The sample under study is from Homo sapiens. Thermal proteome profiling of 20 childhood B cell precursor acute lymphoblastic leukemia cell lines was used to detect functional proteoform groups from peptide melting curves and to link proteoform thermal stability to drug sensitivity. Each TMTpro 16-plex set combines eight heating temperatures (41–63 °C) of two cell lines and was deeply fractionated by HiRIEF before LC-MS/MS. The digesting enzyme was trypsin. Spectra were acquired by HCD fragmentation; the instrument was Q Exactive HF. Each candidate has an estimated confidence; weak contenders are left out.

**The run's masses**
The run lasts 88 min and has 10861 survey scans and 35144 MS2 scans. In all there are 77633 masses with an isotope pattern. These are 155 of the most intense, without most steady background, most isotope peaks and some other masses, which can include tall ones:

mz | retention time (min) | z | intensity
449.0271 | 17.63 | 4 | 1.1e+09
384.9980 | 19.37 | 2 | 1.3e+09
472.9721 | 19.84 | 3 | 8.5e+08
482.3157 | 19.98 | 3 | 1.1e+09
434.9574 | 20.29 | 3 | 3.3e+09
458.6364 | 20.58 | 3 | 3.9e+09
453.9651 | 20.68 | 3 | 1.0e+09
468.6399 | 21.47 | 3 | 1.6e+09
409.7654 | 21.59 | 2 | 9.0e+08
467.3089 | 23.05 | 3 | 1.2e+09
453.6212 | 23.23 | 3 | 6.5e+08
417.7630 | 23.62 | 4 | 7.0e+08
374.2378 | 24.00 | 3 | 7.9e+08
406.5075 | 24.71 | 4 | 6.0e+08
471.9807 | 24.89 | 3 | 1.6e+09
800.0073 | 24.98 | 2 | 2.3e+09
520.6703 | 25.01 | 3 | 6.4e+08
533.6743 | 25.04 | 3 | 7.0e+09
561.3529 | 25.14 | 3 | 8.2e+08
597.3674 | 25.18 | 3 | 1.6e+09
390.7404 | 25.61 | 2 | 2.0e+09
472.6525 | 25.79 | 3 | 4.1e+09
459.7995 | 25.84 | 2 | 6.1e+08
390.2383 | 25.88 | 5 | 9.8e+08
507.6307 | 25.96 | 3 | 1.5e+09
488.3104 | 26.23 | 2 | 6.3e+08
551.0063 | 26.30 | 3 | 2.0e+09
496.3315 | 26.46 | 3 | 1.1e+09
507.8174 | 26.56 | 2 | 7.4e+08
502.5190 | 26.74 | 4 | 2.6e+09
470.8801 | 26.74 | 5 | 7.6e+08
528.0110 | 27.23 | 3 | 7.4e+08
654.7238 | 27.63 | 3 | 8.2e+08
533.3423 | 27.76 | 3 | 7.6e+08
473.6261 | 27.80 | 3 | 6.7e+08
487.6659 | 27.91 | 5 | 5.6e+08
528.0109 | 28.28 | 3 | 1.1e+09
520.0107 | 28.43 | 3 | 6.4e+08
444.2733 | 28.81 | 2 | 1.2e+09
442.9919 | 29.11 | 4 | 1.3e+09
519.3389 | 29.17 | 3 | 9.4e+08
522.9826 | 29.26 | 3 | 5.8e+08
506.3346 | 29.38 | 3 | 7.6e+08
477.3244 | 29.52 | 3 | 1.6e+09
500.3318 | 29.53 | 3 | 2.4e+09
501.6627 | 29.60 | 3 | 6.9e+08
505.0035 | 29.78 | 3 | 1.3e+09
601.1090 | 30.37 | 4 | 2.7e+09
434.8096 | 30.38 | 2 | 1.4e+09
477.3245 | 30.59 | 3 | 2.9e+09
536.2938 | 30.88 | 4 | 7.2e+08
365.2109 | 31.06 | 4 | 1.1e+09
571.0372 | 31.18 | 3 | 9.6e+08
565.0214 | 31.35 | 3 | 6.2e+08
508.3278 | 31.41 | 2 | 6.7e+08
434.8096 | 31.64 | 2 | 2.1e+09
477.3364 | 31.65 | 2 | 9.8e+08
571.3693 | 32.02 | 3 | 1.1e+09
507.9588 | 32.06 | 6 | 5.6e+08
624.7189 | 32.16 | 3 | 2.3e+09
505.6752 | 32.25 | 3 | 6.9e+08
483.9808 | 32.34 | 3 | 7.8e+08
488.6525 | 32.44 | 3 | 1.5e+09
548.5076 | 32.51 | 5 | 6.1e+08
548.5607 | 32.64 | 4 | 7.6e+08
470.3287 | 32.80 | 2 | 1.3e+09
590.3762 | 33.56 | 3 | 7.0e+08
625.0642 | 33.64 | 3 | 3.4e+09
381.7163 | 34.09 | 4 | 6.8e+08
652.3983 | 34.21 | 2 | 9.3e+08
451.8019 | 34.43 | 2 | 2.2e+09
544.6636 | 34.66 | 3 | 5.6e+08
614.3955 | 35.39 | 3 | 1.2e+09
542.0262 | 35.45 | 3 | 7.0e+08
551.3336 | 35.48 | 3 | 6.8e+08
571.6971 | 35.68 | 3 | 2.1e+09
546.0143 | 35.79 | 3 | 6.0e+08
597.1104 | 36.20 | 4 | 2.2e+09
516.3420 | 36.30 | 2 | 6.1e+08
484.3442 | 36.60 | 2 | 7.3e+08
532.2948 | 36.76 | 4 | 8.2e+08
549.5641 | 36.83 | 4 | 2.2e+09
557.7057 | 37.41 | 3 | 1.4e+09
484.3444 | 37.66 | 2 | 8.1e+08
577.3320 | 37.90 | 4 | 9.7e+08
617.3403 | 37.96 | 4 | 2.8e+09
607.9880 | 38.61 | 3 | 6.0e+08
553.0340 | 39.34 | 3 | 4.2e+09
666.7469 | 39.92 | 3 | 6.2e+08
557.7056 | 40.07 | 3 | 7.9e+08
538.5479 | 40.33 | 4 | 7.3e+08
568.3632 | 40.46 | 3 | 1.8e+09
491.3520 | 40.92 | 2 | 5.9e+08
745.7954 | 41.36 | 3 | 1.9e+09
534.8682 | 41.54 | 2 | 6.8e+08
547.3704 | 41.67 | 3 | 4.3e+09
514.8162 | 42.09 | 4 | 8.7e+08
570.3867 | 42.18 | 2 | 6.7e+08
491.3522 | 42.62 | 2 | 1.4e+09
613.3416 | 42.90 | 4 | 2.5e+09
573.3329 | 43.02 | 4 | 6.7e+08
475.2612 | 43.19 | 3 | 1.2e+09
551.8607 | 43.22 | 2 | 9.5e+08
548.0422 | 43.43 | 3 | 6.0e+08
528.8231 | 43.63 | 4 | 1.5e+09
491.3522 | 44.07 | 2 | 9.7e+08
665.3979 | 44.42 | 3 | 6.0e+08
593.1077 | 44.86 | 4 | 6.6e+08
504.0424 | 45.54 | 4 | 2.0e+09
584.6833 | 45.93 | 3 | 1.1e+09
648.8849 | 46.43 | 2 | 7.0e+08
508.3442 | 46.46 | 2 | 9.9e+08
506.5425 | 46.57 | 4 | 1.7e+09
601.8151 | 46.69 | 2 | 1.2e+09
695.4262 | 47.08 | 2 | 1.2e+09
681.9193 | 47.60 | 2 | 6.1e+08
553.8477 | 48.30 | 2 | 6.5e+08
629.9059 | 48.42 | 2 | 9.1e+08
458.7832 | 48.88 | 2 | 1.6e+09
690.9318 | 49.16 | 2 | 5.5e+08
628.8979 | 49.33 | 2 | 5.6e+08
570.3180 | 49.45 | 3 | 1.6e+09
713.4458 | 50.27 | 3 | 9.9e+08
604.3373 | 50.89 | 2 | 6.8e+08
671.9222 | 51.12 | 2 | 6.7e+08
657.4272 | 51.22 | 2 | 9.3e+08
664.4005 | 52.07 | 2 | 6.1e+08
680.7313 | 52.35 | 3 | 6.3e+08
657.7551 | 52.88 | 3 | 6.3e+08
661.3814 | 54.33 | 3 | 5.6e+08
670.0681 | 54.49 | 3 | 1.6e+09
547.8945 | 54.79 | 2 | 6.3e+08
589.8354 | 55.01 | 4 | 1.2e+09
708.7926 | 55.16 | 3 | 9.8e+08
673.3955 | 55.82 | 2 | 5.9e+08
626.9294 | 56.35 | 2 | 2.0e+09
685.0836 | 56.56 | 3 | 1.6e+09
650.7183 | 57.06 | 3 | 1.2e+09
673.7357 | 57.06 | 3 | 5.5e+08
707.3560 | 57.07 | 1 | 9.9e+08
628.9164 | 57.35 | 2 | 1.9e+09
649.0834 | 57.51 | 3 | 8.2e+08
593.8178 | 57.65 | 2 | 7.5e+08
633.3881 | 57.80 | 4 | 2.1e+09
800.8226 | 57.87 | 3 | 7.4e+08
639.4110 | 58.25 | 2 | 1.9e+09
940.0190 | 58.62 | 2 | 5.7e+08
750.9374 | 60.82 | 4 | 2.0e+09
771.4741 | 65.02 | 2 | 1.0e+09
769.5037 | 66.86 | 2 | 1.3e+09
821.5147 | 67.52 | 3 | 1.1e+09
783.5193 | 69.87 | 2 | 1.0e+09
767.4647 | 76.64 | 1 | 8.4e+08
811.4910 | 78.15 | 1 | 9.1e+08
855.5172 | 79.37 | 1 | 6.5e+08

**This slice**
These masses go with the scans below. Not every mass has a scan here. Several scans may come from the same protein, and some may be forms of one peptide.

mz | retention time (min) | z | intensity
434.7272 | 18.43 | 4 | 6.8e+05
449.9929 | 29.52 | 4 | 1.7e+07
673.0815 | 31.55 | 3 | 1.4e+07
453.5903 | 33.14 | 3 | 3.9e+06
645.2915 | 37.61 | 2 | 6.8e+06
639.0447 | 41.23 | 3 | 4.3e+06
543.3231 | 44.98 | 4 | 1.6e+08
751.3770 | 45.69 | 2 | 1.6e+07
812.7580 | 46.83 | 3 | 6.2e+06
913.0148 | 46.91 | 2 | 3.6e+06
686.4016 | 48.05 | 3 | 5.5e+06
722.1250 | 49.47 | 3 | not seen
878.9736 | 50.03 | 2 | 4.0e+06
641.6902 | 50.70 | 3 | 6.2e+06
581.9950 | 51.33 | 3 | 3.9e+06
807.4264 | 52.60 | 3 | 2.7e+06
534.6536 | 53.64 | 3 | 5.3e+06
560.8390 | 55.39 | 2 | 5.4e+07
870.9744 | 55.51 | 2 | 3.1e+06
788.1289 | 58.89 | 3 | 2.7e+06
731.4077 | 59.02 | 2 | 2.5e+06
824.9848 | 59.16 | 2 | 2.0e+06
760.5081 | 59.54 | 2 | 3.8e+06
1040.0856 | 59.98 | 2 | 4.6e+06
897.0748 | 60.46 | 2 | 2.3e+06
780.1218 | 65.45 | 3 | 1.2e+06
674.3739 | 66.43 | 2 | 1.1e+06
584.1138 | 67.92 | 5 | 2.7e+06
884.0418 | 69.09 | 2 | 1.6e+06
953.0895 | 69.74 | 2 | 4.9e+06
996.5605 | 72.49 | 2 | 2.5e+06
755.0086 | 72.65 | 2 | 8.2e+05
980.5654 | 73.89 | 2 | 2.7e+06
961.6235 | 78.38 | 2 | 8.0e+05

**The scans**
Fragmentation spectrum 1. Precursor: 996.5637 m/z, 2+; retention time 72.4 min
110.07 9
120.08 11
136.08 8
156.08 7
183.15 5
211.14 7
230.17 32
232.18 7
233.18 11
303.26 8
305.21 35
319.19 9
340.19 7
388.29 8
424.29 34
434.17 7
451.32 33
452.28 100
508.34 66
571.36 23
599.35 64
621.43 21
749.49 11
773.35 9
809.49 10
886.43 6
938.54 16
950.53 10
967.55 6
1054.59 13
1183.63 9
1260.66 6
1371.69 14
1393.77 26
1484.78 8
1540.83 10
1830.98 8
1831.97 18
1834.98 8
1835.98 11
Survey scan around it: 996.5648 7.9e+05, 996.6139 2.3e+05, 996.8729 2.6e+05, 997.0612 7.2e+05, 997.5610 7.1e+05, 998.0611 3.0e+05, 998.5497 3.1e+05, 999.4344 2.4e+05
Proposed peptide: (tmtpro)-FFPLESW(diox)QIGK(tmtpro)
Reliability: probable
Peak annotations: {"y1": 451.32, "y2": 508.34, "y3": 621.43, "y4": 749.49, "y5": 967.55, "y6": 1054.59, "y7": 1183.63, "y9": 1393.77, "y10": 1540.83, "b1": 452.28, "b2": 599.35, "b4": 809.49, "b5": 938.54, "b8": 1371.69, "b9": 1484.78, "y5-NH3": 950.53, "a1": 424.29, "a2": 571.36, "PL-CO internal": 183.15, "PL internal": 211.14, "PLE internal": 340.19, "SW(diox)Q internal": 434.17, "PLESW(diox)Q internal": 773.35, "imm F": 120.08, "intact tag": 305.21}

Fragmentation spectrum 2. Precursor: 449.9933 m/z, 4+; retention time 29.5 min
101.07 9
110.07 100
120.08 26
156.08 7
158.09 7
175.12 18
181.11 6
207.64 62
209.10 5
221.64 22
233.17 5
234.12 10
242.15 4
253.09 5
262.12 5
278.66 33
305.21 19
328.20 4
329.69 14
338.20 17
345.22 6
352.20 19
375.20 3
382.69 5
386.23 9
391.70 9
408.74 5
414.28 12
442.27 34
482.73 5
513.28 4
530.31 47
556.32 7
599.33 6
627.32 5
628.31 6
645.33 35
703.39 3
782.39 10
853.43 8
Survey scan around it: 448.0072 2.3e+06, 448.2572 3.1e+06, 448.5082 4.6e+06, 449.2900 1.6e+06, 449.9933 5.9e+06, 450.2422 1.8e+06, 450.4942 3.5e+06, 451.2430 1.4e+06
Proposed peptide: (tmtpro)-HNFLQAHN(deam)GQGLR
Reliability: confident
Peak annotations: {"y1": 175.12, "y3": 345.22, "y5": 530.31, "y6": 645.33, "y7": 782.39, "y7^2+": 391.70, "y8": 853.43, "b1": 442.27, "b1^2+": 221.64, "b2": 556.32, "b2^2+": 278.66, "b3": 703.39, "b3^2+": 352.20, "b4^2+": 408.74, "y1-NH3": 158.09, "y3-NH3": 328.20, "y5-NH3": 513.28, "y6-NH3": 628.31, "y9-NH3^2+": 482.73, "a1": 414.28, "AH-CO internal": 181.11, "AH internal": 209.10, "NF-CO internal": 234.12, "LQ internal": 242.15, "HN(deam) internal": 253.09, "NF internal": 262.12, "NFL internal": 375.20, "imm Q": 101.07, "imm H": 110.07, "imm F": 120.08, "intact tag": 305.21}

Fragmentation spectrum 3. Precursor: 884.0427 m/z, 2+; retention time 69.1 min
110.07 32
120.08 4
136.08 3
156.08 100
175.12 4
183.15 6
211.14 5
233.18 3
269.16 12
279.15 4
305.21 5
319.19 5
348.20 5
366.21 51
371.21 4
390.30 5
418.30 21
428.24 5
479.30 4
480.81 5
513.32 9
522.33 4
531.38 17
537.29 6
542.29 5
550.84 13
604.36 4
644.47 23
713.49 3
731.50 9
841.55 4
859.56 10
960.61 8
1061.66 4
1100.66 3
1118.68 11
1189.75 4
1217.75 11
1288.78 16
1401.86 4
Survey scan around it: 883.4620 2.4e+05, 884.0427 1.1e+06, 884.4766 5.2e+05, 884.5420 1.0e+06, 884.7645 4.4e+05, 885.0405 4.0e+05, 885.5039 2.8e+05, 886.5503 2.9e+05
Proposed peptide: (tmtpro)-ILLSQTTGVAIPLH
Reliability: confident
Peak annotations: {"y1": 156.08, "y2": 269.16, "y3": 366.21, "y4": 479.30, "b1": 418.30, "b2": 531.38, "b3": 644.47, "b4": 731.50, "b5": 859.56, "b6": 960.61, "b7": 1061.66, "b8": 1118.68, "b9": 1217.75, "b10": 1288.78, "b11": 1401.86, "y3-H2O": 348.20, "b4-H2O": 713.49, "b5-H2O": 841.55, "b8-H2O": 1100.66, "a1": 390.30, "a9": 1189.75, "IP-CO internal": 183.15, "IP internal": 211.14, "imm H": 110.07, "intact tag": 305.21}

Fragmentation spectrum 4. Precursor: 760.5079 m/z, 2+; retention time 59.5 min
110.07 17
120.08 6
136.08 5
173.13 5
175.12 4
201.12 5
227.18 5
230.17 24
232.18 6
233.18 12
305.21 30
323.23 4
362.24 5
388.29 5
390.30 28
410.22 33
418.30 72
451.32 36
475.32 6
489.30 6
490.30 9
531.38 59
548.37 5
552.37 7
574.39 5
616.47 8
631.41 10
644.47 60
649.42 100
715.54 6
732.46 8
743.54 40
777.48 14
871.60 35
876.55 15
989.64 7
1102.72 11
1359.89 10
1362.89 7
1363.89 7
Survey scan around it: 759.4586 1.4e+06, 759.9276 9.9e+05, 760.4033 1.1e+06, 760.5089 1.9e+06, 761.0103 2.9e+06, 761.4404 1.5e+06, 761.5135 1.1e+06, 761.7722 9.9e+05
Proposed peptide: (tmtpro)-ILLVQPTK(tmtpro)
Reliability: confident
Peak annotations: {"y1": 451.32, "y2": 552.37, "y3": 649.42, "y4": 777.48, "y5": 876.55, "y6": 989.64, "y7": 1102.72, "b1": 418.30, "b2": 531.38, "b3": 644.47, "b4": 743.54, "b5": 871.60, "y3-H2O": 631.41, "a1": 390.30, "a3": 616.47, "a4": 715.54, "LL internal": 227.18, "intact tag": 305.21}

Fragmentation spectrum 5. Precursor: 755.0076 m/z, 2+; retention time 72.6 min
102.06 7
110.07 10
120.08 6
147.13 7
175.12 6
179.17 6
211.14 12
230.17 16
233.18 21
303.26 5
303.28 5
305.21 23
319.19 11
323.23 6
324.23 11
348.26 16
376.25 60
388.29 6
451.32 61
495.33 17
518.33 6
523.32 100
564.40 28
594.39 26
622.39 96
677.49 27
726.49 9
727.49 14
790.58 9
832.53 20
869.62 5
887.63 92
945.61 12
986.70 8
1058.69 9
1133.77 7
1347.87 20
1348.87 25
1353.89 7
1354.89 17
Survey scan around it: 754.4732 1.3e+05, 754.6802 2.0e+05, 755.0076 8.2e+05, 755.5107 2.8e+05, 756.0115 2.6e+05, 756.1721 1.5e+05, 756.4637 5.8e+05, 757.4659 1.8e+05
Proposed peptide: (tmtpro)-AFVPLLLK(tmtpro)
Reliability: confident
Peak annotations: {"y1": 451.32, "y2": 564.40, "y3": 677.49, "y4": 790.58, "y5": 887.63, "y6": 986.70, "y7": 1133.77, "b1": 376.25, "b2": 523.32, "b3": 622.39, "b5": 832.53, "b6": 945.61, "b7": 1058.69, "a1": 348.26, "a2": 495.33, "a3": 594.39, "PL internal": 211.14, "PLL internal": 324.23, "imm F": 120.08, "intact tag": 305.21}

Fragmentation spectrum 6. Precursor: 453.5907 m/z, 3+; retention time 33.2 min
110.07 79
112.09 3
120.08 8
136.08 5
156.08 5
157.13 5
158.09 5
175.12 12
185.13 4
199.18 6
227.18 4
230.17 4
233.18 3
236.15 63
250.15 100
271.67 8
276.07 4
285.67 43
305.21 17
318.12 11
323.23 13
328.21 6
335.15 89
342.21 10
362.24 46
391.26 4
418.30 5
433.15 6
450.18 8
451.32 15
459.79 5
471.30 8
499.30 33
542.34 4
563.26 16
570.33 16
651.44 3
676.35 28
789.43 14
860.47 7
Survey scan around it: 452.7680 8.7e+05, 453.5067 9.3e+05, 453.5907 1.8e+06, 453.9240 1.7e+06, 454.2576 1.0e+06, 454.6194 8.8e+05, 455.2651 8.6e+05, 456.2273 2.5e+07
Proposed peptide: (tmtpro)-GHALLIDC(cam)R
Reliability: confident
Peak annotations: {"y1": 175.12, "y2": 335.15, "y3": 450.18, "y4": 563.26, "y5": 676.35, "y6": 789.43, "y7": 860.47, "b1": 362.24, "b2": 499.30, "b2^2+": 250.15, "b3": 570.33, "b3^2+": 285.67, "b4^2+": 342.21, "y1-NH3": 158.09, "y2-NH3": 318.12, "y3-NH3": 433.15, "a2": 471.30, "a3": 542.34, "AL-CO internal": 157.13, "AL internal": 185.13, "LL-CO internal": 199.18, "LL internal": 227.18, "DC(cam) internal": 276.07, "imm H": 110.07, "imm R-NH3": 112.09, "intact tag": 305.21}

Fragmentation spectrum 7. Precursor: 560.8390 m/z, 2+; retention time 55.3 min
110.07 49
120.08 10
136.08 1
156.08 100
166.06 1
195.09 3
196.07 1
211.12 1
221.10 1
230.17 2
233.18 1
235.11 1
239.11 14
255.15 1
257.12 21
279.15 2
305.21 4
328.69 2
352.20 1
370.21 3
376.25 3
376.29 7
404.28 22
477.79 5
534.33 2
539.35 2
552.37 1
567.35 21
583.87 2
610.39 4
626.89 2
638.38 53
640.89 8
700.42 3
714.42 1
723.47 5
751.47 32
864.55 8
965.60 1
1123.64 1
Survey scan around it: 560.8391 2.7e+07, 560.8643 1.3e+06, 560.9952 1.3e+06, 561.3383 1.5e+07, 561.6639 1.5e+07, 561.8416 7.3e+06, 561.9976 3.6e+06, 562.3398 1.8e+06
Proposed peptide: (tmtpro)-VYAILTH
Reliability: confident
Peak annotations: {"y1": 156.08, "y2": 257.12, "y3": 370.21, "b1": 404.28, "b2": 567.35, "b3": 638.38, "b4": 751.47, "b5": 864.55, "b6": 965.60, "y2-H2O": 239.11, "y3-H2O": 352.20, "a1": 376.29, "a2": 539.35, "a3": 610.39, "a4": 723.47, "YA internal": 235.11, "imm H": 110.07, "imm Y": 136.08, "intact tag": 305.21}

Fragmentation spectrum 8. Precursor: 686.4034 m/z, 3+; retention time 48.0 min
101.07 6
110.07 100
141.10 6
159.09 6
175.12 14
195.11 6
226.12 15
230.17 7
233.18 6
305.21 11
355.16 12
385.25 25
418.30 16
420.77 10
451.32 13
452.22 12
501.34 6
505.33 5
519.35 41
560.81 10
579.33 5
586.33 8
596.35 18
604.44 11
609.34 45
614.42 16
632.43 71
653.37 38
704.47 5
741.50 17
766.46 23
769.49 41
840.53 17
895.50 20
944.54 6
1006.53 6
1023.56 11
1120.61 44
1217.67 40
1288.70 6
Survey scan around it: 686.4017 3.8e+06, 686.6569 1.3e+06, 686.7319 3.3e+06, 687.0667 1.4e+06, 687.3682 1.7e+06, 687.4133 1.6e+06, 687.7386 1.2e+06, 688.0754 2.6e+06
Proposed peptide: (tmtpro)-LTIHAPPQELGPPVQR
Reliability: confident
Peak annotations: {"y1": 175.12, "y5": 596.35, "y6": 653.37, "y7": 766.46, "y8": 895.50, "y9": 1023.56, "y10": 1120.61, "y10^2+": 560.81, "y11": 1217.67, "y11^2+": 609.34, "y12": 1288.70, "b1": 418.30, "b2": 519.35, "b3": 632.43, "b4": 769.49, "b4^2+": 385.25, "b5": 840.53, "b5^2+": 420.77, "y5-NH3": 579.33, "y9-NH3": 1006.53, "b2-H2O": 501.34, "b3-H2O": 614.42, "a3": 604.44, "a4": 741.50, "PP internal": 195.11, "PQ internal": 226.12, "PQE internal": 355.16, "PPQE internal": 452.22, "imm Q": 101.07, "imm H": 110.07, "intact tag": 305.21}

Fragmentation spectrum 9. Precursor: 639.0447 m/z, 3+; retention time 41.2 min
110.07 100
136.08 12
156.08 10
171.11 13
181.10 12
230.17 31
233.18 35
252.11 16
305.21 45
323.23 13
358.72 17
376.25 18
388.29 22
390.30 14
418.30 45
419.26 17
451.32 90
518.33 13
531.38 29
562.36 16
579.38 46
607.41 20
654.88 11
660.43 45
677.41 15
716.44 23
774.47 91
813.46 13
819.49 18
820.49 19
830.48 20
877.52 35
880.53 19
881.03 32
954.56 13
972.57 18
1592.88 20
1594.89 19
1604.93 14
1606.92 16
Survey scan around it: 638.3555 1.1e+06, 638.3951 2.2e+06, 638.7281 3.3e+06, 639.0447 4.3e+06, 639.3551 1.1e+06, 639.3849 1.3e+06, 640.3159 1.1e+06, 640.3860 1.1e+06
Proposed peptide: (tmtpro)-LLENPTINHQK(tmtpro)
Reliability: probable
Peak annotations: {"y1": 451.32, "y2": 579.38, "y3": 716.44, "y3^2+": 358.72, "y4": 830.48, "b1": 418.30, "b2": 531.38, "b3": 660.43, "b4": 774.47, "b6": 972.57, "y2-NH3": 562.36, "y4-NH3": 813.46, "b6-H2O": 954.56, "a1": 390.30, "NH internal": 252.11, "imm H": 110.07, "intact tag": 305.21}

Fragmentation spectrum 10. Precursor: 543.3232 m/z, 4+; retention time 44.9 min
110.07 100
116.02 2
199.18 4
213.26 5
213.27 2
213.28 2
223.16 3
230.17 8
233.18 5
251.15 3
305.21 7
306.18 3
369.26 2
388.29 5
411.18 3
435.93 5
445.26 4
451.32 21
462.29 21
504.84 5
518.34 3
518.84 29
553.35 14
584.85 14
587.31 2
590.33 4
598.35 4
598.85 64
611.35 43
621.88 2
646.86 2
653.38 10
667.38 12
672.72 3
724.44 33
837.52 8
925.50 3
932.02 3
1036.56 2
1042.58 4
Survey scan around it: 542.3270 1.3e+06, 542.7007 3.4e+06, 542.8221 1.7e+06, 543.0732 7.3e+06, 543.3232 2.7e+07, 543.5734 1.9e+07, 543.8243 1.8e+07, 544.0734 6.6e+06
Proposed peptide: (tmtpro)-K(tmtpro)GEIC(cam)HLLC(cam)K(tmtpro)
Reliability: confident
Peak annotations: {"y1": 451.32, "y2": 611.35, "y2^2+": 306.18, "y3": 724.44, "y4": 837.52, "b1^2+": 369.26, "b3^2+": 462.29, "b4^2+": 518.84, "b5^2+": 598.85, "b6^2+": 667.38, "b6^3+": 445.26, "HL-CO internal": 223.16, "HL internal": 251.15, "IC(cam)H internal": 411.18, "imm H": 110.07, "intact tag": 305.21}

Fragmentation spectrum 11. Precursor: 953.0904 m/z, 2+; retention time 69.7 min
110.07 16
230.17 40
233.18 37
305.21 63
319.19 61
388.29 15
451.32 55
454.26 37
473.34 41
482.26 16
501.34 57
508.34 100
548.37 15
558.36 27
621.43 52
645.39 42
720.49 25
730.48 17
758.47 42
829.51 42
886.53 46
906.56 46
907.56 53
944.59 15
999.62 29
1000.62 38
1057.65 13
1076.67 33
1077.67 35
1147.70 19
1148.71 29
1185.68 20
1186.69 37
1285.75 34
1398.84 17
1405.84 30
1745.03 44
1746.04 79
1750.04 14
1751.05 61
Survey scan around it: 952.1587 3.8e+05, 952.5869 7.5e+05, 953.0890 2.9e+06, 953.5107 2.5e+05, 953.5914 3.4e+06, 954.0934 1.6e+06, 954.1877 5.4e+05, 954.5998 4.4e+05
Proposed peptide: (tmtpro)-PVGSLAGIGEVLGK(tmtpro)
Reliability: confident
Peak annotations: {"y1": 451.32, "y2": 508.34, "y3": 621.43, "y4": 720.49, "y6": 906.56, "y8": 1076.67, "y9": 1147.70, "b2": 501.34, "b3": 558.36, "b4": 645.39, "b5": 758.47, "b6": 829.51, "b7": 886.53, "b8": 999.62, "b10": 1185.68, "a2": 473.34, "a5": 730.48, "intact tag": 305.21, "y6 M+1": 907.56, "y8 M+1": 1077.67}

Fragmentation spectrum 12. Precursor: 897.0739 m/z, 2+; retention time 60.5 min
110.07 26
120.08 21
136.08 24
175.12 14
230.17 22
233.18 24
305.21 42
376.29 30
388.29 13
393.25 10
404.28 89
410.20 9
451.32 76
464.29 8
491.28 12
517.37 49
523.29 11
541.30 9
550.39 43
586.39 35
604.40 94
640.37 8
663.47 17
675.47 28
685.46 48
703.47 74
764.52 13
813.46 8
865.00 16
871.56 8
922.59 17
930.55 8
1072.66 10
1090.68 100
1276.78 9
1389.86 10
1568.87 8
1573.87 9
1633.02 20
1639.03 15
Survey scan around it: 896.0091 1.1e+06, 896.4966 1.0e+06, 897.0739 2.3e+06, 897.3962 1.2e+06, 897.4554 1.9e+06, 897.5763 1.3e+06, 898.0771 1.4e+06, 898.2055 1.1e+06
Proposed peptide: (tmtpro)-VLSVPAGTTIVK(tmtpro)
Reliability: confident
Peak annotations: {"y1": 451.32, "y2": 550.39, "y3": 663.47, "y4": 764.52, "y6": 922.59, "y8": 1090.68, "y10": 1276.78, "y11": 1389.86, "b1": 404.28, "b2": 517.37, "b3": 604.40, "b4": 703.47, "b6": 871.56, "y8-H2O": 1072.66, "b3-H2O": 586.39, "b4-H2O": 685.46, "a1": 376.29, "a4": 675.47, "PAGTTI internal": 541.30, "intact tag": 305.21}

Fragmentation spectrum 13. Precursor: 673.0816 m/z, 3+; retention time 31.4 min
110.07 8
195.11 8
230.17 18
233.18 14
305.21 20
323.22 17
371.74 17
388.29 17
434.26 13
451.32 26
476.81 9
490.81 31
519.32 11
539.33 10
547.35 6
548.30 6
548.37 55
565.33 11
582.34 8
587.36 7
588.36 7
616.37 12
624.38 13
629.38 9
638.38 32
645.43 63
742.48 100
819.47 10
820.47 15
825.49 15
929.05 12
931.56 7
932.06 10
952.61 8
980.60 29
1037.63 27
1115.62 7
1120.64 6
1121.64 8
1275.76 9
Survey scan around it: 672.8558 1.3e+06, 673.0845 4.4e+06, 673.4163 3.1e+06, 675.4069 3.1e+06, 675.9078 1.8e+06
Proposed peptide: (tmtpro)-EGGK(tmtpro)PPTPPPK(tmtpro)
Reliability: confident
Peak annotations: {"y1": 451.32, "y2": 548.37, "y3": 645.43, "y3^2+": 323.22, "y4": 742.48, "y4^2+": 371.74, "y7": 1037.63, "y7^2+": 519.32, "b1": 434.26, "b3": 548.30, "b4": 980.60, "b4^2+": 490.81, "b5^2+": 539.33, "b7": 1275.76, "b7^2+": 638.38, "b7-H2O^2+": 629.38, "a4": 952.61, "PP internal": 195.11, "GGK(tmtpro) internal": 547.35, "intact tag": 305.21}

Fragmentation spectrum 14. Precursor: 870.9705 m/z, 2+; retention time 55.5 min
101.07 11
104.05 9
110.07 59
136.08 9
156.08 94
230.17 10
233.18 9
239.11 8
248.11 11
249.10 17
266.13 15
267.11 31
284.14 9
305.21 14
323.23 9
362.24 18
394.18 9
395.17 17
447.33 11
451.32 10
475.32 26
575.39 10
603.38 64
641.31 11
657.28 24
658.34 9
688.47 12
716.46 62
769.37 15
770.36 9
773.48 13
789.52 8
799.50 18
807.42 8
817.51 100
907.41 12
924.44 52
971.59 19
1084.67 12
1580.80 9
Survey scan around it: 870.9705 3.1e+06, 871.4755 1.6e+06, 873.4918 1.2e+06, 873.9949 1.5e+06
Proposed peptide: (tmtpro)-GLQLTPGIGGMQQH
Reliability: confident
Peak annotations: {"y1": 156.08, "y2": 284.14, "y6": 657.28, "y7": 770.36, "y9": 924.44, "b1": 362.24, "b2": 475.32, "b3": 603.38, "b4": 716.46, "b5": 817.51, "b7": 971.59, "b8": 1084.67, "y2-H2O": 266.13, "y2-NH3": 267.11, "y3-H2O": 394.18, "y3-NH3": 395.17, "y9-NH3": 907.41, "b5-H2O": 799.50, "a2": 447.33, "a3": 575.39, "a4": 688.47, "a5": 789.52, "imm Q": 101.07, "imm M": 104.05, "imm H": 110.07, "intact tag": 305.21}

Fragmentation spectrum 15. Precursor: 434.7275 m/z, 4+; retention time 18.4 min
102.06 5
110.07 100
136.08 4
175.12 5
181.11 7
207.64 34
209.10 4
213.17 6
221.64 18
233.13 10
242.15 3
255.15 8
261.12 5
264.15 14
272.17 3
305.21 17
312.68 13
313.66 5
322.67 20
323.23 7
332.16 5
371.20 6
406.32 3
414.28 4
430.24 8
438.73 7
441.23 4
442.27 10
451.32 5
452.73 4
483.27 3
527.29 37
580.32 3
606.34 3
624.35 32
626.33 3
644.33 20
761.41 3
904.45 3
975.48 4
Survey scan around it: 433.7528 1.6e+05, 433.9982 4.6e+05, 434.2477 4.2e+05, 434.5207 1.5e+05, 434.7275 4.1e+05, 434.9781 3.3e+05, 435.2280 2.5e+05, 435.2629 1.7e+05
Proposed peptide: (tmtpro)-HSDPYAHPPGTPR
Reliability: confident
Peak annotations: {"y1": 175.12, "y2": 272.17, "y4": 430.24, "y5": 527.29, "y5^2+": 264.15, "y6": 624.35, "y6^2+": 312.68, "y7": 761.41, "b1": 442.27, "b1^2+": 221.64, "b3": 644.33, "b3^2+": 322.67, "b4^2+": 371.20, "b5": 904.45, "b5^2+": 452.73, "b6": 975.48, "y2-NH3": 255.15, "y6-H2O": 606.34, "b3-H2O": 626.33, "b3-H2O^2+": 313.66, "a1": 414.28, "AH-CO internal": 181.11, "AH internal": 209.10, "PY-CO internal": 233.13, "PY internal": 261.12, "PYA internal": 332.16, "imm H": 110.07, "imm Y": 136.08, "intact tag": 305.21}

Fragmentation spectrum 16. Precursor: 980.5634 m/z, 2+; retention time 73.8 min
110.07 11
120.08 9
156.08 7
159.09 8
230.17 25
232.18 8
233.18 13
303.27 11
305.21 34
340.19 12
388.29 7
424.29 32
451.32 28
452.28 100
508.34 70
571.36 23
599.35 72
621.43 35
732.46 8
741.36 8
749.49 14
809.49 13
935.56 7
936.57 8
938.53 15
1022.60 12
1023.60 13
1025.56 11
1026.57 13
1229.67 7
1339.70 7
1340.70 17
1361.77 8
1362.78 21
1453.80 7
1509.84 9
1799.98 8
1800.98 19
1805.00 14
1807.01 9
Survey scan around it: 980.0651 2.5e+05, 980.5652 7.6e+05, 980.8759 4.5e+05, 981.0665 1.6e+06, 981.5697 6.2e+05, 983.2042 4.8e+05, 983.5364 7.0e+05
Relative to scan 1, this peptide measures about 32.00 Da lighter. Shared peaks include scan 1's b1, b2, b4, b5, y1, y2, y3 and y4. Shifted by that mass: that scan's b8 to 1339.70, y5 to 935.56, y6 to 1022.60, y9 to 1361.77.
Proposed peptide: (tmtpro)-FFPLESWQIGK(tmtpro)
Reliability: confident
Peak annotations: {"y1": 451.32, "y2": 508.34, "y3": 621.43, "y4": 749.49, "y5": 935.56, "y6": 1022.60, "y9": 1361.77, "b1": 452.28, "b2": 599.35, "b4": 809.49, "b5": 938.53, "b6": 1025.56, "b8": 1339.70, "y4-NH3": 732.46, "a1": 424.29, "a2": 571.36, "PLE internal": 340.19, "PLESWQ internal": 741.36, "imm F": 120.08, "imm W": 159.09, "intact tag": 305.21, "y5 M+1": 936.57, "y6 M+1": 1023.60, "b6 M+1": 1026.57}

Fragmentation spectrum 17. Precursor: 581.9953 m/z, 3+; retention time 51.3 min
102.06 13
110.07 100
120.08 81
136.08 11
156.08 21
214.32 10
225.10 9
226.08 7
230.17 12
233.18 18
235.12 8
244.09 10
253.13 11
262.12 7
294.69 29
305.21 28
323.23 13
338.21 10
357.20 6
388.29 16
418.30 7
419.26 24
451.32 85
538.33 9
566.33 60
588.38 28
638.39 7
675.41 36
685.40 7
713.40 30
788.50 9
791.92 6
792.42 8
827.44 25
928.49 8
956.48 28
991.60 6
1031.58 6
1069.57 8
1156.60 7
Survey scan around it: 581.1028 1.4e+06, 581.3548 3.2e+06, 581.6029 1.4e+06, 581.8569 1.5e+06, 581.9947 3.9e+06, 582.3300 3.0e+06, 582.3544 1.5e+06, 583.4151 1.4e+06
Proposed peptide: (tmtpro)-NFFNELSHK(tmtpro)
Reliability: confident
Peak annotations: {"y1": 451.32, "y2": 588.38, "y2^2+": 294.69, "y3": 675.41, "y3^2+": 338.21, "y4": 788.50, "y6": 1031.58, "b1": 419.26, "b2": 566.33, "b3": 713.40, "b4": 827.44, "b5": 956.48, "b6": 1069.57, "b7": 1156.60, "a2": 538.33, "a3": 685.40, "a5": 928.49, "SH internal": 225.10, "NE-H2O internal": 226.08, "NE internal": 244.09, "FN internal": 262.12, "imm E": 102.06, "imm H": 110.07, "imm F": 120.08, "intact tag": 305.21}

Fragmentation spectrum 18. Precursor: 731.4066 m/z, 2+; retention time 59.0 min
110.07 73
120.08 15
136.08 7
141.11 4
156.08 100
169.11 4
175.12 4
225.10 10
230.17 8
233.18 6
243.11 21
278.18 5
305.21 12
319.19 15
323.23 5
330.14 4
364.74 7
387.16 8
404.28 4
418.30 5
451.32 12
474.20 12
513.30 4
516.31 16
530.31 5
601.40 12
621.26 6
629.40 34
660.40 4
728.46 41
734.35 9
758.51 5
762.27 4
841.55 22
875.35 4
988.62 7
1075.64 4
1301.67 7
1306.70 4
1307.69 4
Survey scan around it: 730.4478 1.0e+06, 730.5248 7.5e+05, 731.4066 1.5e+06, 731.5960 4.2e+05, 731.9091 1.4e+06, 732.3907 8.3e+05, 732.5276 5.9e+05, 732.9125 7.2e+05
Proposed peptide: (tmtpro)-PNIVLFSGSSH
Reliability: confident
Peak annotations: {"y1": 156.08, "y2": 243.11, "y3": 330.14, "y4": 387.16, "y5": 474.20, "y6": 621.26, "y7": 734.35, "b2": 516.31, "b3": 629.40, "b4": 728.46, "b5": 841.55, "b6": 988.62, "b7": 1075.64, "y2-H2O": 225.10, "a3": 601.40, "imm H": 110.07, "imm F": 120.08, "intact tag": 305.21}

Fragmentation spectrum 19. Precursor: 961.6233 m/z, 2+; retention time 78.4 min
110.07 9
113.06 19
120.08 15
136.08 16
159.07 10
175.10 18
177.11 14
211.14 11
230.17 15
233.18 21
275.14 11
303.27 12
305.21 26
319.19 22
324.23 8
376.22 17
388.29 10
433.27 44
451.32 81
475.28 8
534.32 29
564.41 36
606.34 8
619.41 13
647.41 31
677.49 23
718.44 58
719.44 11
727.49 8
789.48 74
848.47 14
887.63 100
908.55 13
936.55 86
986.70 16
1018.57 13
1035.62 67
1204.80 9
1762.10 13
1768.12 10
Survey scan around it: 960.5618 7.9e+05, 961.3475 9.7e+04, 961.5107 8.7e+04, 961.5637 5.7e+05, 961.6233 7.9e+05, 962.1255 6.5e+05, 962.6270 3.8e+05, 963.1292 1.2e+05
Against scan 5, the neutral mass is about 413.23 Da heavier. Shared peaks include scan 5's y1, y2, y3, y5 and y6. Moved by the same mass: that scan's b1 to 789.48 (b5 here), b2 to 936.55 (b6 here), b3 to 1035.62 (b7 here).
Proposed peptide: (tmtpro)-QTLAAFVPLLLK(tmtpro)
Reliability: confident
Peak annotations: {"y1": 451.32, "y2": 564.41, "y3": 677.49, "y5": 887.63, "y6": 986.70, "y8": 1204.80, "b1": 433.27, "b2": 534.32, "b3": 647.41, "b4": 718.44, "b5": 789.48, "b6": 936.55, "b7": 1035.62, "a3": 619.41, "a6": 908.55, "PL internal": 211.14, "PLL internal": 324.23, "imm F": 120.08, "intact tag": 305.21}

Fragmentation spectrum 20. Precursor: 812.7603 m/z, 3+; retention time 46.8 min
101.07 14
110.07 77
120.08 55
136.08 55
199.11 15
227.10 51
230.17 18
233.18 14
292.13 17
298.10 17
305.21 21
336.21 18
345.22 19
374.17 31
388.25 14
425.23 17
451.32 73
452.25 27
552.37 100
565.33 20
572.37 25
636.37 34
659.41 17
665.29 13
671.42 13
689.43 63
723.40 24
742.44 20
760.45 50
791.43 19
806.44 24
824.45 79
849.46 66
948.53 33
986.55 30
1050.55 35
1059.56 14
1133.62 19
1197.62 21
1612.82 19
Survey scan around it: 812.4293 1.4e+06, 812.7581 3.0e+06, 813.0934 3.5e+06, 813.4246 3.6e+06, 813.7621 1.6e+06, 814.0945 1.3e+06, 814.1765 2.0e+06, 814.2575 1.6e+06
Proposed peptide: (tmtpro)-M(ox)LASTPEFYQVC(cam)HTK(tmtpro)
Reliability: confident
Peak annotations: {"y1": 451.32, "y2": 552.37, "y3": 689.43, "y3^2+": 345.22, "y4": 849.46, "y4^2+": 425.23, "y5": 948.53, "y10": 1612.82, "b1": 452.25, "b2": 565.33, "b3": 636.37, "b4": 723.40, "b5": 824.45, "b7": 1050.55, "b8": 1197.62, "y3-H2O": 671.42, "y3-H2O^2+": 336.21, "y6-NH3": 1059.56, "b3-CH4SO": 572.37, "b4-CH4SO": 659.41, "b5-CH4SO": 760.45, "b5-H2O": 806.44, "b7-CH4SO": 986.55, "b8-CH4SO": 1133.62, "p-CH4SO^3+": 791.43, "TP internal": 199.11, "PE internal": 227.10, "YQ internal": 292.13, "C(cam)H internal": 298.10, "PEF internal": 374.17, "PEFYQ internal": 665.29, "imm Q": 101.07, "imm H": 110.07, "imm F": 120.08, "imm Y": 136.08, "intact tag": 305.21}

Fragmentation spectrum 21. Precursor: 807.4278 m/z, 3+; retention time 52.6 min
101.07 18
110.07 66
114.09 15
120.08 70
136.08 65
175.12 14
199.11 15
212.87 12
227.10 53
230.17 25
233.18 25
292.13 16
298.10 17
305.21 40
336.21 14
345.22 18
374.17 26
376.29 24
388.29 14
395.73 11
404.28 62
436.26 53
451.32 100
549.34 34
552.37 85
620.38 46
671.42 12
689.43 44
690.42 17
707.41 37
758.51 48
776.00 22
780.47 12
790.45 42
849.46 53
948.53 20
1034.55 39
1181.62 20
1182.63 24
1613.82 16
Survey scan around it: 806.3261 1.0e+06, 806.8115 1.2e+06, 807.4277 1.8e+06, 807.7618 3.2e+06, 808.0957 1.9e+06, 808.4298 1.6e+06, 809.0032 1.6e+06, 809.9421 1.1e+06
Compared with scan 20, this peptide measures about 16.00 Da lighter. The peaks in common include that scan's y1, y2, y3, y3^2+, y4 and y5. Moved by the same mass: that scan's b1 to 436.26, b2 to 549.34, b3 to 620.38, b4 to 707.41, b7 to 1034.55.
Proposed peptide: (tmtpro)-MLASTPEFYQVC(cam)HTK(tmtpro)
Reliability: confident
Peak annotations: {"y1": 451.32, "y2": 552.37, "y3": 689.43, "y3^2+": 345.22, "y4": 849.46, "y5": 948.53, "b1": 436.26, "b2": 549.34, "b3": 620.38, "b4": 707.41, "b7": 1034.55, "b8": 1181.62, "y3-H2O": 671.42, "y3-H2O^2+": 336.21, "b5-H2O": 790.45, "TP internal": 199.11, "PE internal": 227.10, "YQ internal": 292.13, "C(cam)H internal": 298.10, "PEF internal": 374.17, "imm Q": 101.07, "imm H": 110.07, "imm F": 120.08, "imm Y": 136.08, "intact tag": 305.21, "b8 M+1": 1182.63}

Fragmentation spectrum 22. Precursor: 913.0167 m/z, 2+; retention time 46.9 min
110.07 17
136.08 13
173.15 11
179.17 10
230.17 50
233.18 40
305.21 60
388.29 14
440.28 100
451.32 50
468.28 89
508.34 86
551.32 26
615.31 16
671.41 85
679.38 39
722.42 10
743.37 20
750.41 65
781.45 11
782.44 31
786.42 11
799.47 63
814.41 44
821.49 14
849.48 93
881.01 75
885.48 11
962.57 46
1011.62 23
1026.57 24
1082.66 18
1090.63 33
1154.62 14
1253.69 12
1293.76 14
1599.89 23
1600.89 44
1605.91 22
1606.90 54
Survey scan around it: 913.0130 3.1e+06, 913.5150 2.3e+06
Proposed peptide: (tmtpro)-YM(ox)QAVIQYGK(tmtpro)
Reliability: confident
Peak annotations: {"y1": 451.32, "y2": 508.34, "y3": 671.41, "y4": 799.47, "y6": 1011.62, "y7": 1082.66, "y9^2+": 679.38, "b1": 468.28, "b2": 615.31, "b3": 743.37, "b4": 814.41, "b6": 1026.57, "b7": 1154.62, "y4-H2O": 781.45, "y4-NH3": 782.44, "y9-CH4SO": 1293.76, "b2-CH4SO": 551.32, "b4-CH4SO": 750.41, "b5-CH4SO": 849.48, "b6-CH4SO": 962.57, "b7-CH4SO": 1090.63, "b8-CH4SO": 1253.69, "a1": 440.28, "a4": 786.42, "p-CH4SO^2+": 881.01, "imm Y": 136.08, "intact tag": 305.21}

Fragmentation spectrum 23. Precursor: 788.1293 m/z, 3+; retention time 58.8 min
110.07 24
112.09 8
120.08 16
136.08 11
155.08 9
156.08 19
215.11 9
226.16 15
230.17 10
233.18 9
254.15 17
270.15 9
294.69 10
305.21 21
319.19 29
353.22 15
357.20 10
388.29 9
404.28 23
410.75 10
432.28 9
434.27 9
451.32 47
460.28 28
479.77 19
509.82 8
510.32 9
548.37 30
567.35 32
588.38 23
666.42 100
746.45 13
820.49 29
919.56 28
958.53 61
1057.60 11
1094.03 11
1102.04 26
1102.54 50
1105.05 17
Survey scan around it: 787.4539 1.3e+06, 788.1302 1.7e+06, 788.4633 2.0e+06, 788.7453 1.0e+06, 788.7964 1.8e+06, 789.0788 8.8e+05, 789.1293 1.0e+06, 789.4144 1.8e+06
Proposed peptide: (tmtpro)-VYVPGVVSTVVPDSAHK(tmtpro)
Reliability: confident
Peak annotations: {"y1": 451.32, "y2": 588.38, "y2^2+": 294.69, "y4": 746.45, "y6": 958.53, "y6^2+": 479.77, "y7": 1057.60, "b1": 404.28, "b2": 567.35, "b3": 666.42, "b5": 820.49, "b6": 919.56, "PG internal": 155.08, "VPG internal": 254.15, "VPGV internal": 353.22, "imm H": 110.07, "imm Y": 136.08, "intact tag": 305.21}

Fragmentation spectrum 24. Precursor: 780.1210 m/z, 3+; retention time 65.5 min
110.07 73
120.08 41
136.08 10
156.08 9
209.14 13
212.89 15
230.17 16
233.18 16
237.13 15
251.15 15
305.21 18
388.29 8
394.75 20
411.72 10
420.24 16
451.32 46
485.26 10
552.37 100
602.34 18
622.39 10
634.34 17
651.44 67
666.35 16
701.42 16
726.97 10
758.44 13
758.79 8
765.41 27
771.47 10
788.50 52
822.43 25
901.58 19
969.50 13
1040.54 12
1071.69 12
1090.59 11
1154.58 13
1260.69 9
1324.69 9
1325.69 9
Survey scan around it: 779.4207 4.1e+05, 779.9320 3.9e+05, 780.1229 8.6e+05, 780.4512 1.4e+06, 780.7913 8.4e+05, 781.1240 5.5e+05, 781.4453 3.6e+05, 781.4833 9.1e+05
Proposed peptide: (tmtpro)-DM(ox)VVGFANLGILHVTK(tmtpro)
Reliability: confident
Peak annotations: {"y1": 451.32, "y2": 552.37, "y3": 651.44, "y4": 788.50, "y4^2+": 394.75, "y5": 901.58, "y7": 1071.69, "b1": 420.24, "b3": 666.35, "b4": 765.41, "b5": 822.43, "b6": 969.50, "b7": 1040.54, "b8": 1154.58, "b10": 1324.69, "y4-NH3": 771.47, "b3-CH4SO": 602.34, "b4-CH4SO": 701.42, "b5-CH4SO": 758.44, "b8-CH4SO": 1090.59, "b10-CH4SO": 1260.69, "p-CH4SO^3+": 758.79, "HV-CO internal": 209.14, "HV internal": 237.13, "LH internal": 251.15, "imm H": 110.07, "imm F": 120.08, "intact tag": 305.21, "b10 M+1": 1325.69}

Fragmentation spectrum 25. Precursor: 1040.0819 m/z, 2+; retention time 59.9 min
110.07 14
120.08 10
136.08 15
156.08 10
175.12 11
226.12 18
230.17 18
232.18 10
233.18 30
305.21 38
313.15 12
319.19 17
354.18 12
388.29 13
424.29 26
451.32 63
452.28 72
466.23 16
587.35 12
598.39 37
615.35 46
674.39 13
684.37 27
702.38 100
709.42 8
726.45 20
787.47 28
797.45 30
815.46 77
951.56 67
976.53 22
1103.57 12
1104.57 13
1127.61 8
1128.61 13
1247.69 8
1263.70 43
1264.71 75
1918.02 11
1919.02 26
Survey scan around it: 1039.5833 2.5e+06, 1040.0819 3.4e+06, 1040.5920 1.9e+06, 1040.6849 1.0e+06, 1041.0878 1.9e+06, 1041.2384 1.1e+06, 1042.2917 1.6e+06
Proposed peptide: (tmtpro)-FYSLPQSPQQFK(tmtpro) isolated at M+1
Reliability: probable
Peak annotations: {"y1": 451.32, "y2": 598.39, "y3": 726.45, "y5": 951.56, "y8": 1263.70, "b1": 452.28, "b2": 615.35, "b3": 702.38, "b4": 815.46, "b7": 1127.61, "y3-NH3": 709.42, "b3-H2O": 684.37, "b4-H2O": 797.45, "a1": 424.29, "a2": 587.35, "a3": 674.39, "a4": 787.47, "PQ internal": 226.12, "PQS internal": 313.15, "PQQ internal": 354.18, "imm F": 120.08, "imm Y": 136.08, "intact tag": 305.21, "b7 M+1": 1128.61, "y8 M+1": 1264.71}

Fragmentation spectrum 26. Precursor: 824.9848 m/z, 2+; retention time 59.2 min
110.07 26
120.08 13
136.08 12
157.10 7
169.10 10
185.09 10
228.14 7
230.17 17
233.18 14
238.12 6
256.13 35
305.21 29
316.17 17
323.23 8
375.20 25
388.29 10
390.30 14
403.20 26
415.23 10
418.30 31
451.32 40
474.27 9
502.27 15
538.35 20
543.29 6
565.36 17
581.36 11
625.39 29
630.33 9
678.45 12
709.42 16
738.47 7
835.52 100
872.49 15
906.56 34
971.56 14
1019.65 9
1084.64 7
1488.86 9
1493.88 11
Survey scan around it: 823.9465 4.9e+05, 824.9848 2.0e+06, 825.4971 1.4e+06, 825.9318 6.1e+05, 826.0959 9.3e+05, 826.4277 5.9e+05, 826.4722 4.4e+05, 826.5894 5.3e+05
Proposed peptide: SPAFVQLAPLSSK(tmtpro)
Reliability: confident
Peak annotations: {"y1": 451.32, "y2": 538.35, "y3": 625.39, "y4": 738.47, "y5": 835.52, "y6": 906.56, "y7": 1019.65, "b2": 185.09, "b3": 256.13, "b4": 403.20, "b5": 502.27, "b6": 630.33, "b3-H2O": 238.12, "a2": 157.10, "a3": 228.14, "a4": 375.20, "a5": 474.27, "PA internal": 169.10, "PAF internal": 316.17, "PAFV internal": 415.23, "PAFVQ internal": 543.29, "imm F": 120.08, "intact tag": 305.21}

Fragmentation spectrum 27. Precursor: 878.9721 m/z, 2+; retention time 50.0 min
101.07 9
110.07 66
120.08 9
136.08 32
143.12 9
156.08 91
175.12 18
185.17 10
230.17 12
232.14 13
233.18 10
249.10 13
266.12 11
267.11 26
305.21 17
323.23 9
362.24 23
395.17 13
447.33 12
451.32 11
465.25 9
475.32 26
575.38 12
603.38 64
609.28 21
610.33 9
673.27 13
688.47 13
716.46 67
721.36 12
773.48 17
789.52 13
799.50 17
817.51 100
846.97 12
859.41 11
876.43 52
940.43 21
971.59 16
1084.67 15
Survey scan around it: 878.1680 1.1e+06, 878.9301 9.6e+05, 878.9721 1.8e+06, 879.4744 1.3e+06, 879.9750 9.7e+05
Against scan 14, the neutral mass is about 16.00 Da heavier. Shared peaks include scan 14's b1, b2, b3, b4, b5, b7, b8 and y1. Shifted by that mass: that scan's y6 to 673.27, y9 to 940.43.
Proposed peptide: (tmtpro)-GLQLTPGIGGM(ox)QQH
Reliability: confident
Peak annotations: {"y1": 156.08, "y6": 673.27, "y9": 940.43, "b1": 362.24, "b2": 475.32, "b3": 603.38, "b4": 716.46, "b5": 817.51, "b7": 971.59, "b8": 1084.67, "y2-H2O": 266.12, "y2-NH3": 267.11, "y3-NH3": 395.17, "y6-CH4SO": 609.28, "y9-CH4SO": 876.43, "b5-H2O": 799.50, "a2": 447.33, "a3": 575.38, "a4": 688.47, "a5": 789.52, "p-CH4SO^2+": 846.97, "imm Q": 101.07, "imm H": 110.07, "intact tag": 305.21}

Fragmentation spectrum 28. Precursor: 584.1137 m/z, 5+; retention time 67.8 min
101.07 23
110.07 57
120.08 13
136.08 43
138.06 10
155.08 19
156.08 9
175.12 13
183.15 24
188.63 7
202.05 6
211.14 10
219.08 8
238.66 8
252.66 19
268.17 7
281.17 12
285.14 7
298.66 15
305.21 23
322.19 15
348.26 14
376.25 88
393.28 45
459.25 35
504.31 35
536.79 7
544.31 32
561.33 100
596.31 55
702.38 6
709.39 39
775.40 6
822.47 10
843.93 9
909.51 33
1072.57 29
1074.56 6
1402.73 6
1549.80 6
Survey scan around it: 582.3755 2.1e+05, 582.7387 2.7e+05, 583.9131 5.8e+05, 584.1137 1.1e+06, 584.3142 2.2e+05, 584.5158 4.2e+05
Proposed peptide: (tmtpro)-AQGPLAM(ox)LQHFDTIYSILHHFR isolated at M+1
Reliability: confident
Peak annotations: {"y1": 175.12, "y2": 322.19, "y3": 459.25, "y4": 596.31, "y4^2+": 298.66, "y5": 709.39, "y6": 822.47, "y7": 909.51, "y8": 1072.57, "y8^2+": 536.79, "b1": 376.25, "b2": 504.31, "b3": 561.33, "b3-NH3": 544.31, "a1": 348.26, "GP internal": 155.08, "PL-CO internal": 183.15, "PL internal": 211.14, "AM(ox) internal": 219.08, "GPL internal": 268.17, "HF internal": 285.14, "imm Q": 101.07, "imm H": 110.07, "imm F": 120.08, "imm Y": 136.08, "intact tag": 305.21}

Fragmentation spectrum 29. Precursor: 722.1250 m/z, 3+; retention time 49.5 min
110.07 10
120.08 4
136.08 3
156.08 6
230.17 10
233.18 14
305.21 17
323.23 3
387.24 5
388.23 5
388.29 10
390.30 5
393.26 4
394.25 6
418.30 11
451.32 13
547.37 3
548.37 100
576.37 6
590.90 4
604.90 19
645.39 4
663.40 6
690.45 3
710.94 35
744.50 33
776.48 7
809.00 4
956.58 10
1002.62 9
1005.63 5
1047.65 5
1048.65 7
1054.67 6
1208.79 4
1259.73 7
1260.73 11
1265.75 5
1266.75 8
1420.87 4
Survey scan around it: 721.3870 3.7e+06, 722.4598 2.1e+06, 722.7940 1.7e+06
Proposed peptide: (tmtpro)-LGTSLK(tmtpro)PDPVPK(tmtpro)
Reliability: confident
Peak annotations: {"y1": 451.32, "y2": 548.37, "y4": 744.50, "y6": 956.58, "b1": 418.30, "b3": 576.37, "b4": 663.40, "b5": 776.48, "b6": 1208.79, "b6^2+": 604.90, "b8": 1420.87, "b8^2+": 710.94, "b10^2+": 809.00, "b4-H2O": 645.39, "a1": 390.30, "intact tag": 305.21}

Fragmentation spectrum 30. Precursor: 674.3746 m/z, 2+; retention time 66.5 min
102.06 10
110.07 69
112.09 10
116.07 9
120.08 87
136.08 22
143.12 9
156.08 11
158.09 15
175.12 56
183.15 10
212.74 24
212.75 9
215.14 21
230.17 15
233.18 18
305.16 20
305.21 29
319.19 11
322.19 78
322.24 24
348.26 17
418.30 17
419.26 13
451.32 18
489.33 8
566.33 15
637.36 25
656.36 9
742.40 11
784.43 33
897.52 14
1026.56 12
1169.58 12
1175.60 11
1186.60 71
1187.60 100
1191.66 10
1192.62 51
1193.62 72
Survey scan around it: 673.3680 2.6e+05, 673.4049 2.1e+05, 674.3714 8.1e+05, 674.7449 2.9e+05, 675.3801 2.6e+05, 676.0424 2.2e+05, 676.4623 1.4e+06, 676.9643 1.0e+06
Proposed peptide: (tmtpro)-NFAFLEFR
Reliability: confident
Peak annotations: {"y1": 175.12, "y2": 322.19, "b1": 419.26, "b2": 566.33, "b3": 637.36, "b4": 784.43, "b5": 897.52, "b6": 1026.56, "y1-NH3": 158.09, "y2-NH3": 305.16, "imm E": 102.06, "imm R-NH3": 112.09, "imm F": 120.08, "intact tag": 305.21}

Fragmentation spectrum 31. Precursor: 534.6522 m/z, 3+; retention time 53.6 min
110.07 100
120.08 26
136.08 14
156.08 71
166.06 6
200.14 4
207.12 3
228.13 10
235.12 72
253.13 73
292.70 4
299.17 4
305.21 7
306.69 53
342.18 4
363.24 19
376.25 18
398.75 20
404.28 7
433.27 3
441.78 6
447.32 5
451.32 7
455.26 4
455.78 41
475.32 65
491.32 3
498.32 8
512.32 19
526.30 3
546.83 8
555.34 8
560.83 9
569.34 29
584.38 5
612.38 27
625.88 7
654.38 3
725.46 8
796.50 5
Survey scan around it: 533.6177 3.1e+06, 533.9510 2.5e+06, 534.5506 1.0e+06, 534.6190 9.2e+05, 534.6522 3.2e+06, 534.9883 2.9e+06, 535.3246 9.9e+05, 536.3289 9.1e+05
Proposed peptide: (tmtpro)-AVHLANLNLVPH
Reliability: confident
Peak annotations: {"y1": 156.08, "y2": 253.13, "b1": 376.25, "b2": 475.32, "b3": 612.38, "b3^2+": 306.69, "b4": 725.46, "b4^2+": 363.24, "b5": 796.50, "b5^2+": 398.75, "b6^2+": 455.78, "b7^2+": 512.32, "b8^2+": 569.34, "b9^2+": 625.88, "y2-H2O": 235.12, "b8-NH3^2+": 560.83, "a2": 447.32, "a3": 584.38, "NL-CO internal": 200.14, "NL internal": 228.13, "LAN internal": 299.17, "NLN internal": 342.18, "NLNL internal": 455.26, "imm H": 110.07, "intact tag": 305.21}

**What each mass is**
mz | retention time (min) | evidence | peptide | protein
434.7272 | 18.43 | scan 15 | (tmtpro)-HSDPYAHPPGTPR | KMT2C
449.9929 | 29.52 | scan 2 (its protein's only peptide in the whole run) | (tmtpro)-HNFLQAHN(deam)GQGLR | PTPN23 (rests on one peptide)
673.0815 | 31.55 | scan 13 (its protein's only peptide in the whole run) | (tmtpro)-EGGK(tmtpro)PPTPPPK(tmtpro) | PLEKHO2 (rests on one peptide)
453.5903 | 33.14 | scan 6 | (tmtpro)-GHALLIDC(cam)R | GALK1
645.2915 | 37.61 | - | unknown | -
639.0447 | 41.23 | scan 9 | (tmtpro)-LLENPTINHQK(tmtpro) | NCAPD2
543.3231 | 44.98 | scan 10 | (tmtpro)-K(tmtpro)GEIC(cam)HLLC(cam)K(tmtpro) | FKBP5
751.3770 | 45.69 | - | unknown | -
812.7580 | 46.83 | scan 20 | (tmtpro)-M(ox)LASTPEFYQVC(cam)HTK(tmtpro) | ACTR3
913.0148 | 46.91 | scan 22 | (tmtpro)-YM(ox)QAVIQYGK(tmtpro) | FKBP5
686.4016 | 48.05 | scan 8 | (tmtpro)-LTIHAPPQELGPPVQR | TPR
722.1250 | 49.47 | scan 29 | (tmtpro)-LGTSLK(tmtpro)PDPVPK(tmtpro) | KMT2C
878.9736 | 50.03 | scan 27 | (tmtpro)-GLQLTPGIGGM(ox)QQH | TPR
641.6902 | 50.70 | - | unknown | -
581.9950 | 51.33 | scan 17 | (tmtpro)-NFFNELSHK(tmtpro) | NCAPD2
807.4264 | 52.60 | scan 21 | (tmtpro)-MLASTPEFYQVC(cam)HTK(tmtpro) | ACTR3
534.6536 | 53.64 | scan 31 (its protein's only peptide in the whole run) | (tmtpro)-AVHLANLNLVPH | ZNF592 (rests on one peptide)
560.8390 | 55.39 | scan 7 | (tmtpro)-VYAILTH | PRPS2 (or a close relative)
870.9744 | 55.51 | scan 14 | (tmtpro)-GLQLTPGIGGMQQH | TPR
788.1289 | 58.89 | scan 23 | (tmtpro)-VYVPGVVSTVVPDSAHK(tmtpro) | U2AF2
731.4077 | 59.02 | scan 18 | (tmtpro)-PNIVLFSGSSH | PRPS2
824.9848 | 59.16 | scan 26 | SPAFVQLAPLSSK(tmtpro) | HCFC1
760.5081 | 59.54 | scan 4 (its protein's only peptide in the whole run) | (tmtpro)-ILLVQPTK(tmtpro) | ERH (rests on one peptide)
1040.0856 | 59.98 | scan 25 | (tmtpro)-FYSLPQSPQQFK(tmtpro) isolated at M+1 | DARS2
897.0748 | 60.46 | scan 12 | (tmtpro)-VLSVPAGTTIVK(tmtpro) | HCFC1
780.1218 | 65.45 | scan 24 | (tmtpro)-DM(ox)VVGFANLGILHVTK(tmtpro) | NFKB1
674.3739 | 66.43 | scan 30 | (tmtpro)-NFAFLEFR | U2AF2
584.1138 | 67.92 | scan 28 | (tmtpro)-AQGPLAM(ox)LQHFDTIYSILHHFR isolated at M+1 | NCAPD2
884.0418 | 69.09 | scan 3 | (tmtpro)-ILLSQTTGVAIPLH | TPR
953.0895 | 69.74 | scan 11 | (tmtpro)-PVGSLAGIGEVLGK(tmtpro) | BANF1
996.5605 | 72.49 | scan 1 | (tmtpro)-FFPLESW(diox)QIGK(tmtpro) | DDT
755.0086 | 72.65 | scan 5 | (tmtpro)-AFVPLLLK(tmtpro) | NCAPD2
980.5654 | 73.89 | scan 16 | (tmtpro)-FFPLESWQIGK(tmtpro) | DDT
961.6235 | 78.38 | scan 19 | (tmtpro)-QTLAAFVPLLLK(tmtpro) | NCAPD2

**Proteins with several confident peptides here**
- Scans 3, 8, 14 and 27: 3 peptides of Nucleoprotein TPR (TPR, P12270). These scans cover residues 616-629, 2085-2100 and 2112-2125 of its 2363 residues.
- Scans 5, 9, 17, 19 and 28: 5 peptides of Condensin complex subunit 1 (NCAPD2, Q15021). These scans cover residues 50-71, 205-215, 1009-1020 and 1151-1159 of its 1401 residues.
- Scans 7 and 18: 2 peptides of Ribose-phosphate pyrophosphokinase 2 (PRPS2, P11908). These scans cover residues 2-12 and 244-250 of its 318 residues. 1 of the peptides could also come from a close relative.
- Scans 10 and 22: 2 peptides of Peptidyl-prolyl cis-trans isomerase FKBP5 (FKBP5, Q13451). These scans cover residues 99-108 and 284-293 of its 457 residues.
- Scans 12 and 26: 2 peptides of Host cell factor 1 (HCFC1, P51610). These scans cover residues 567-578 and 1205-1217 of its 2035 residues.
- Scans 15 and 29: 2 peptides of Histone-lysine N-methyltransferase 2C (KMT2C, Q8NEZ4). These scans cover residues 2199-2211 and 4386-4397 of its 4911 residues.
- Scans 23 and 30: 2 peptides of Splicing factor U2AF 65 kDa subunit (U2AF2, P26368). These scans cover residues 196-203 and 244-260 of its 475 residues.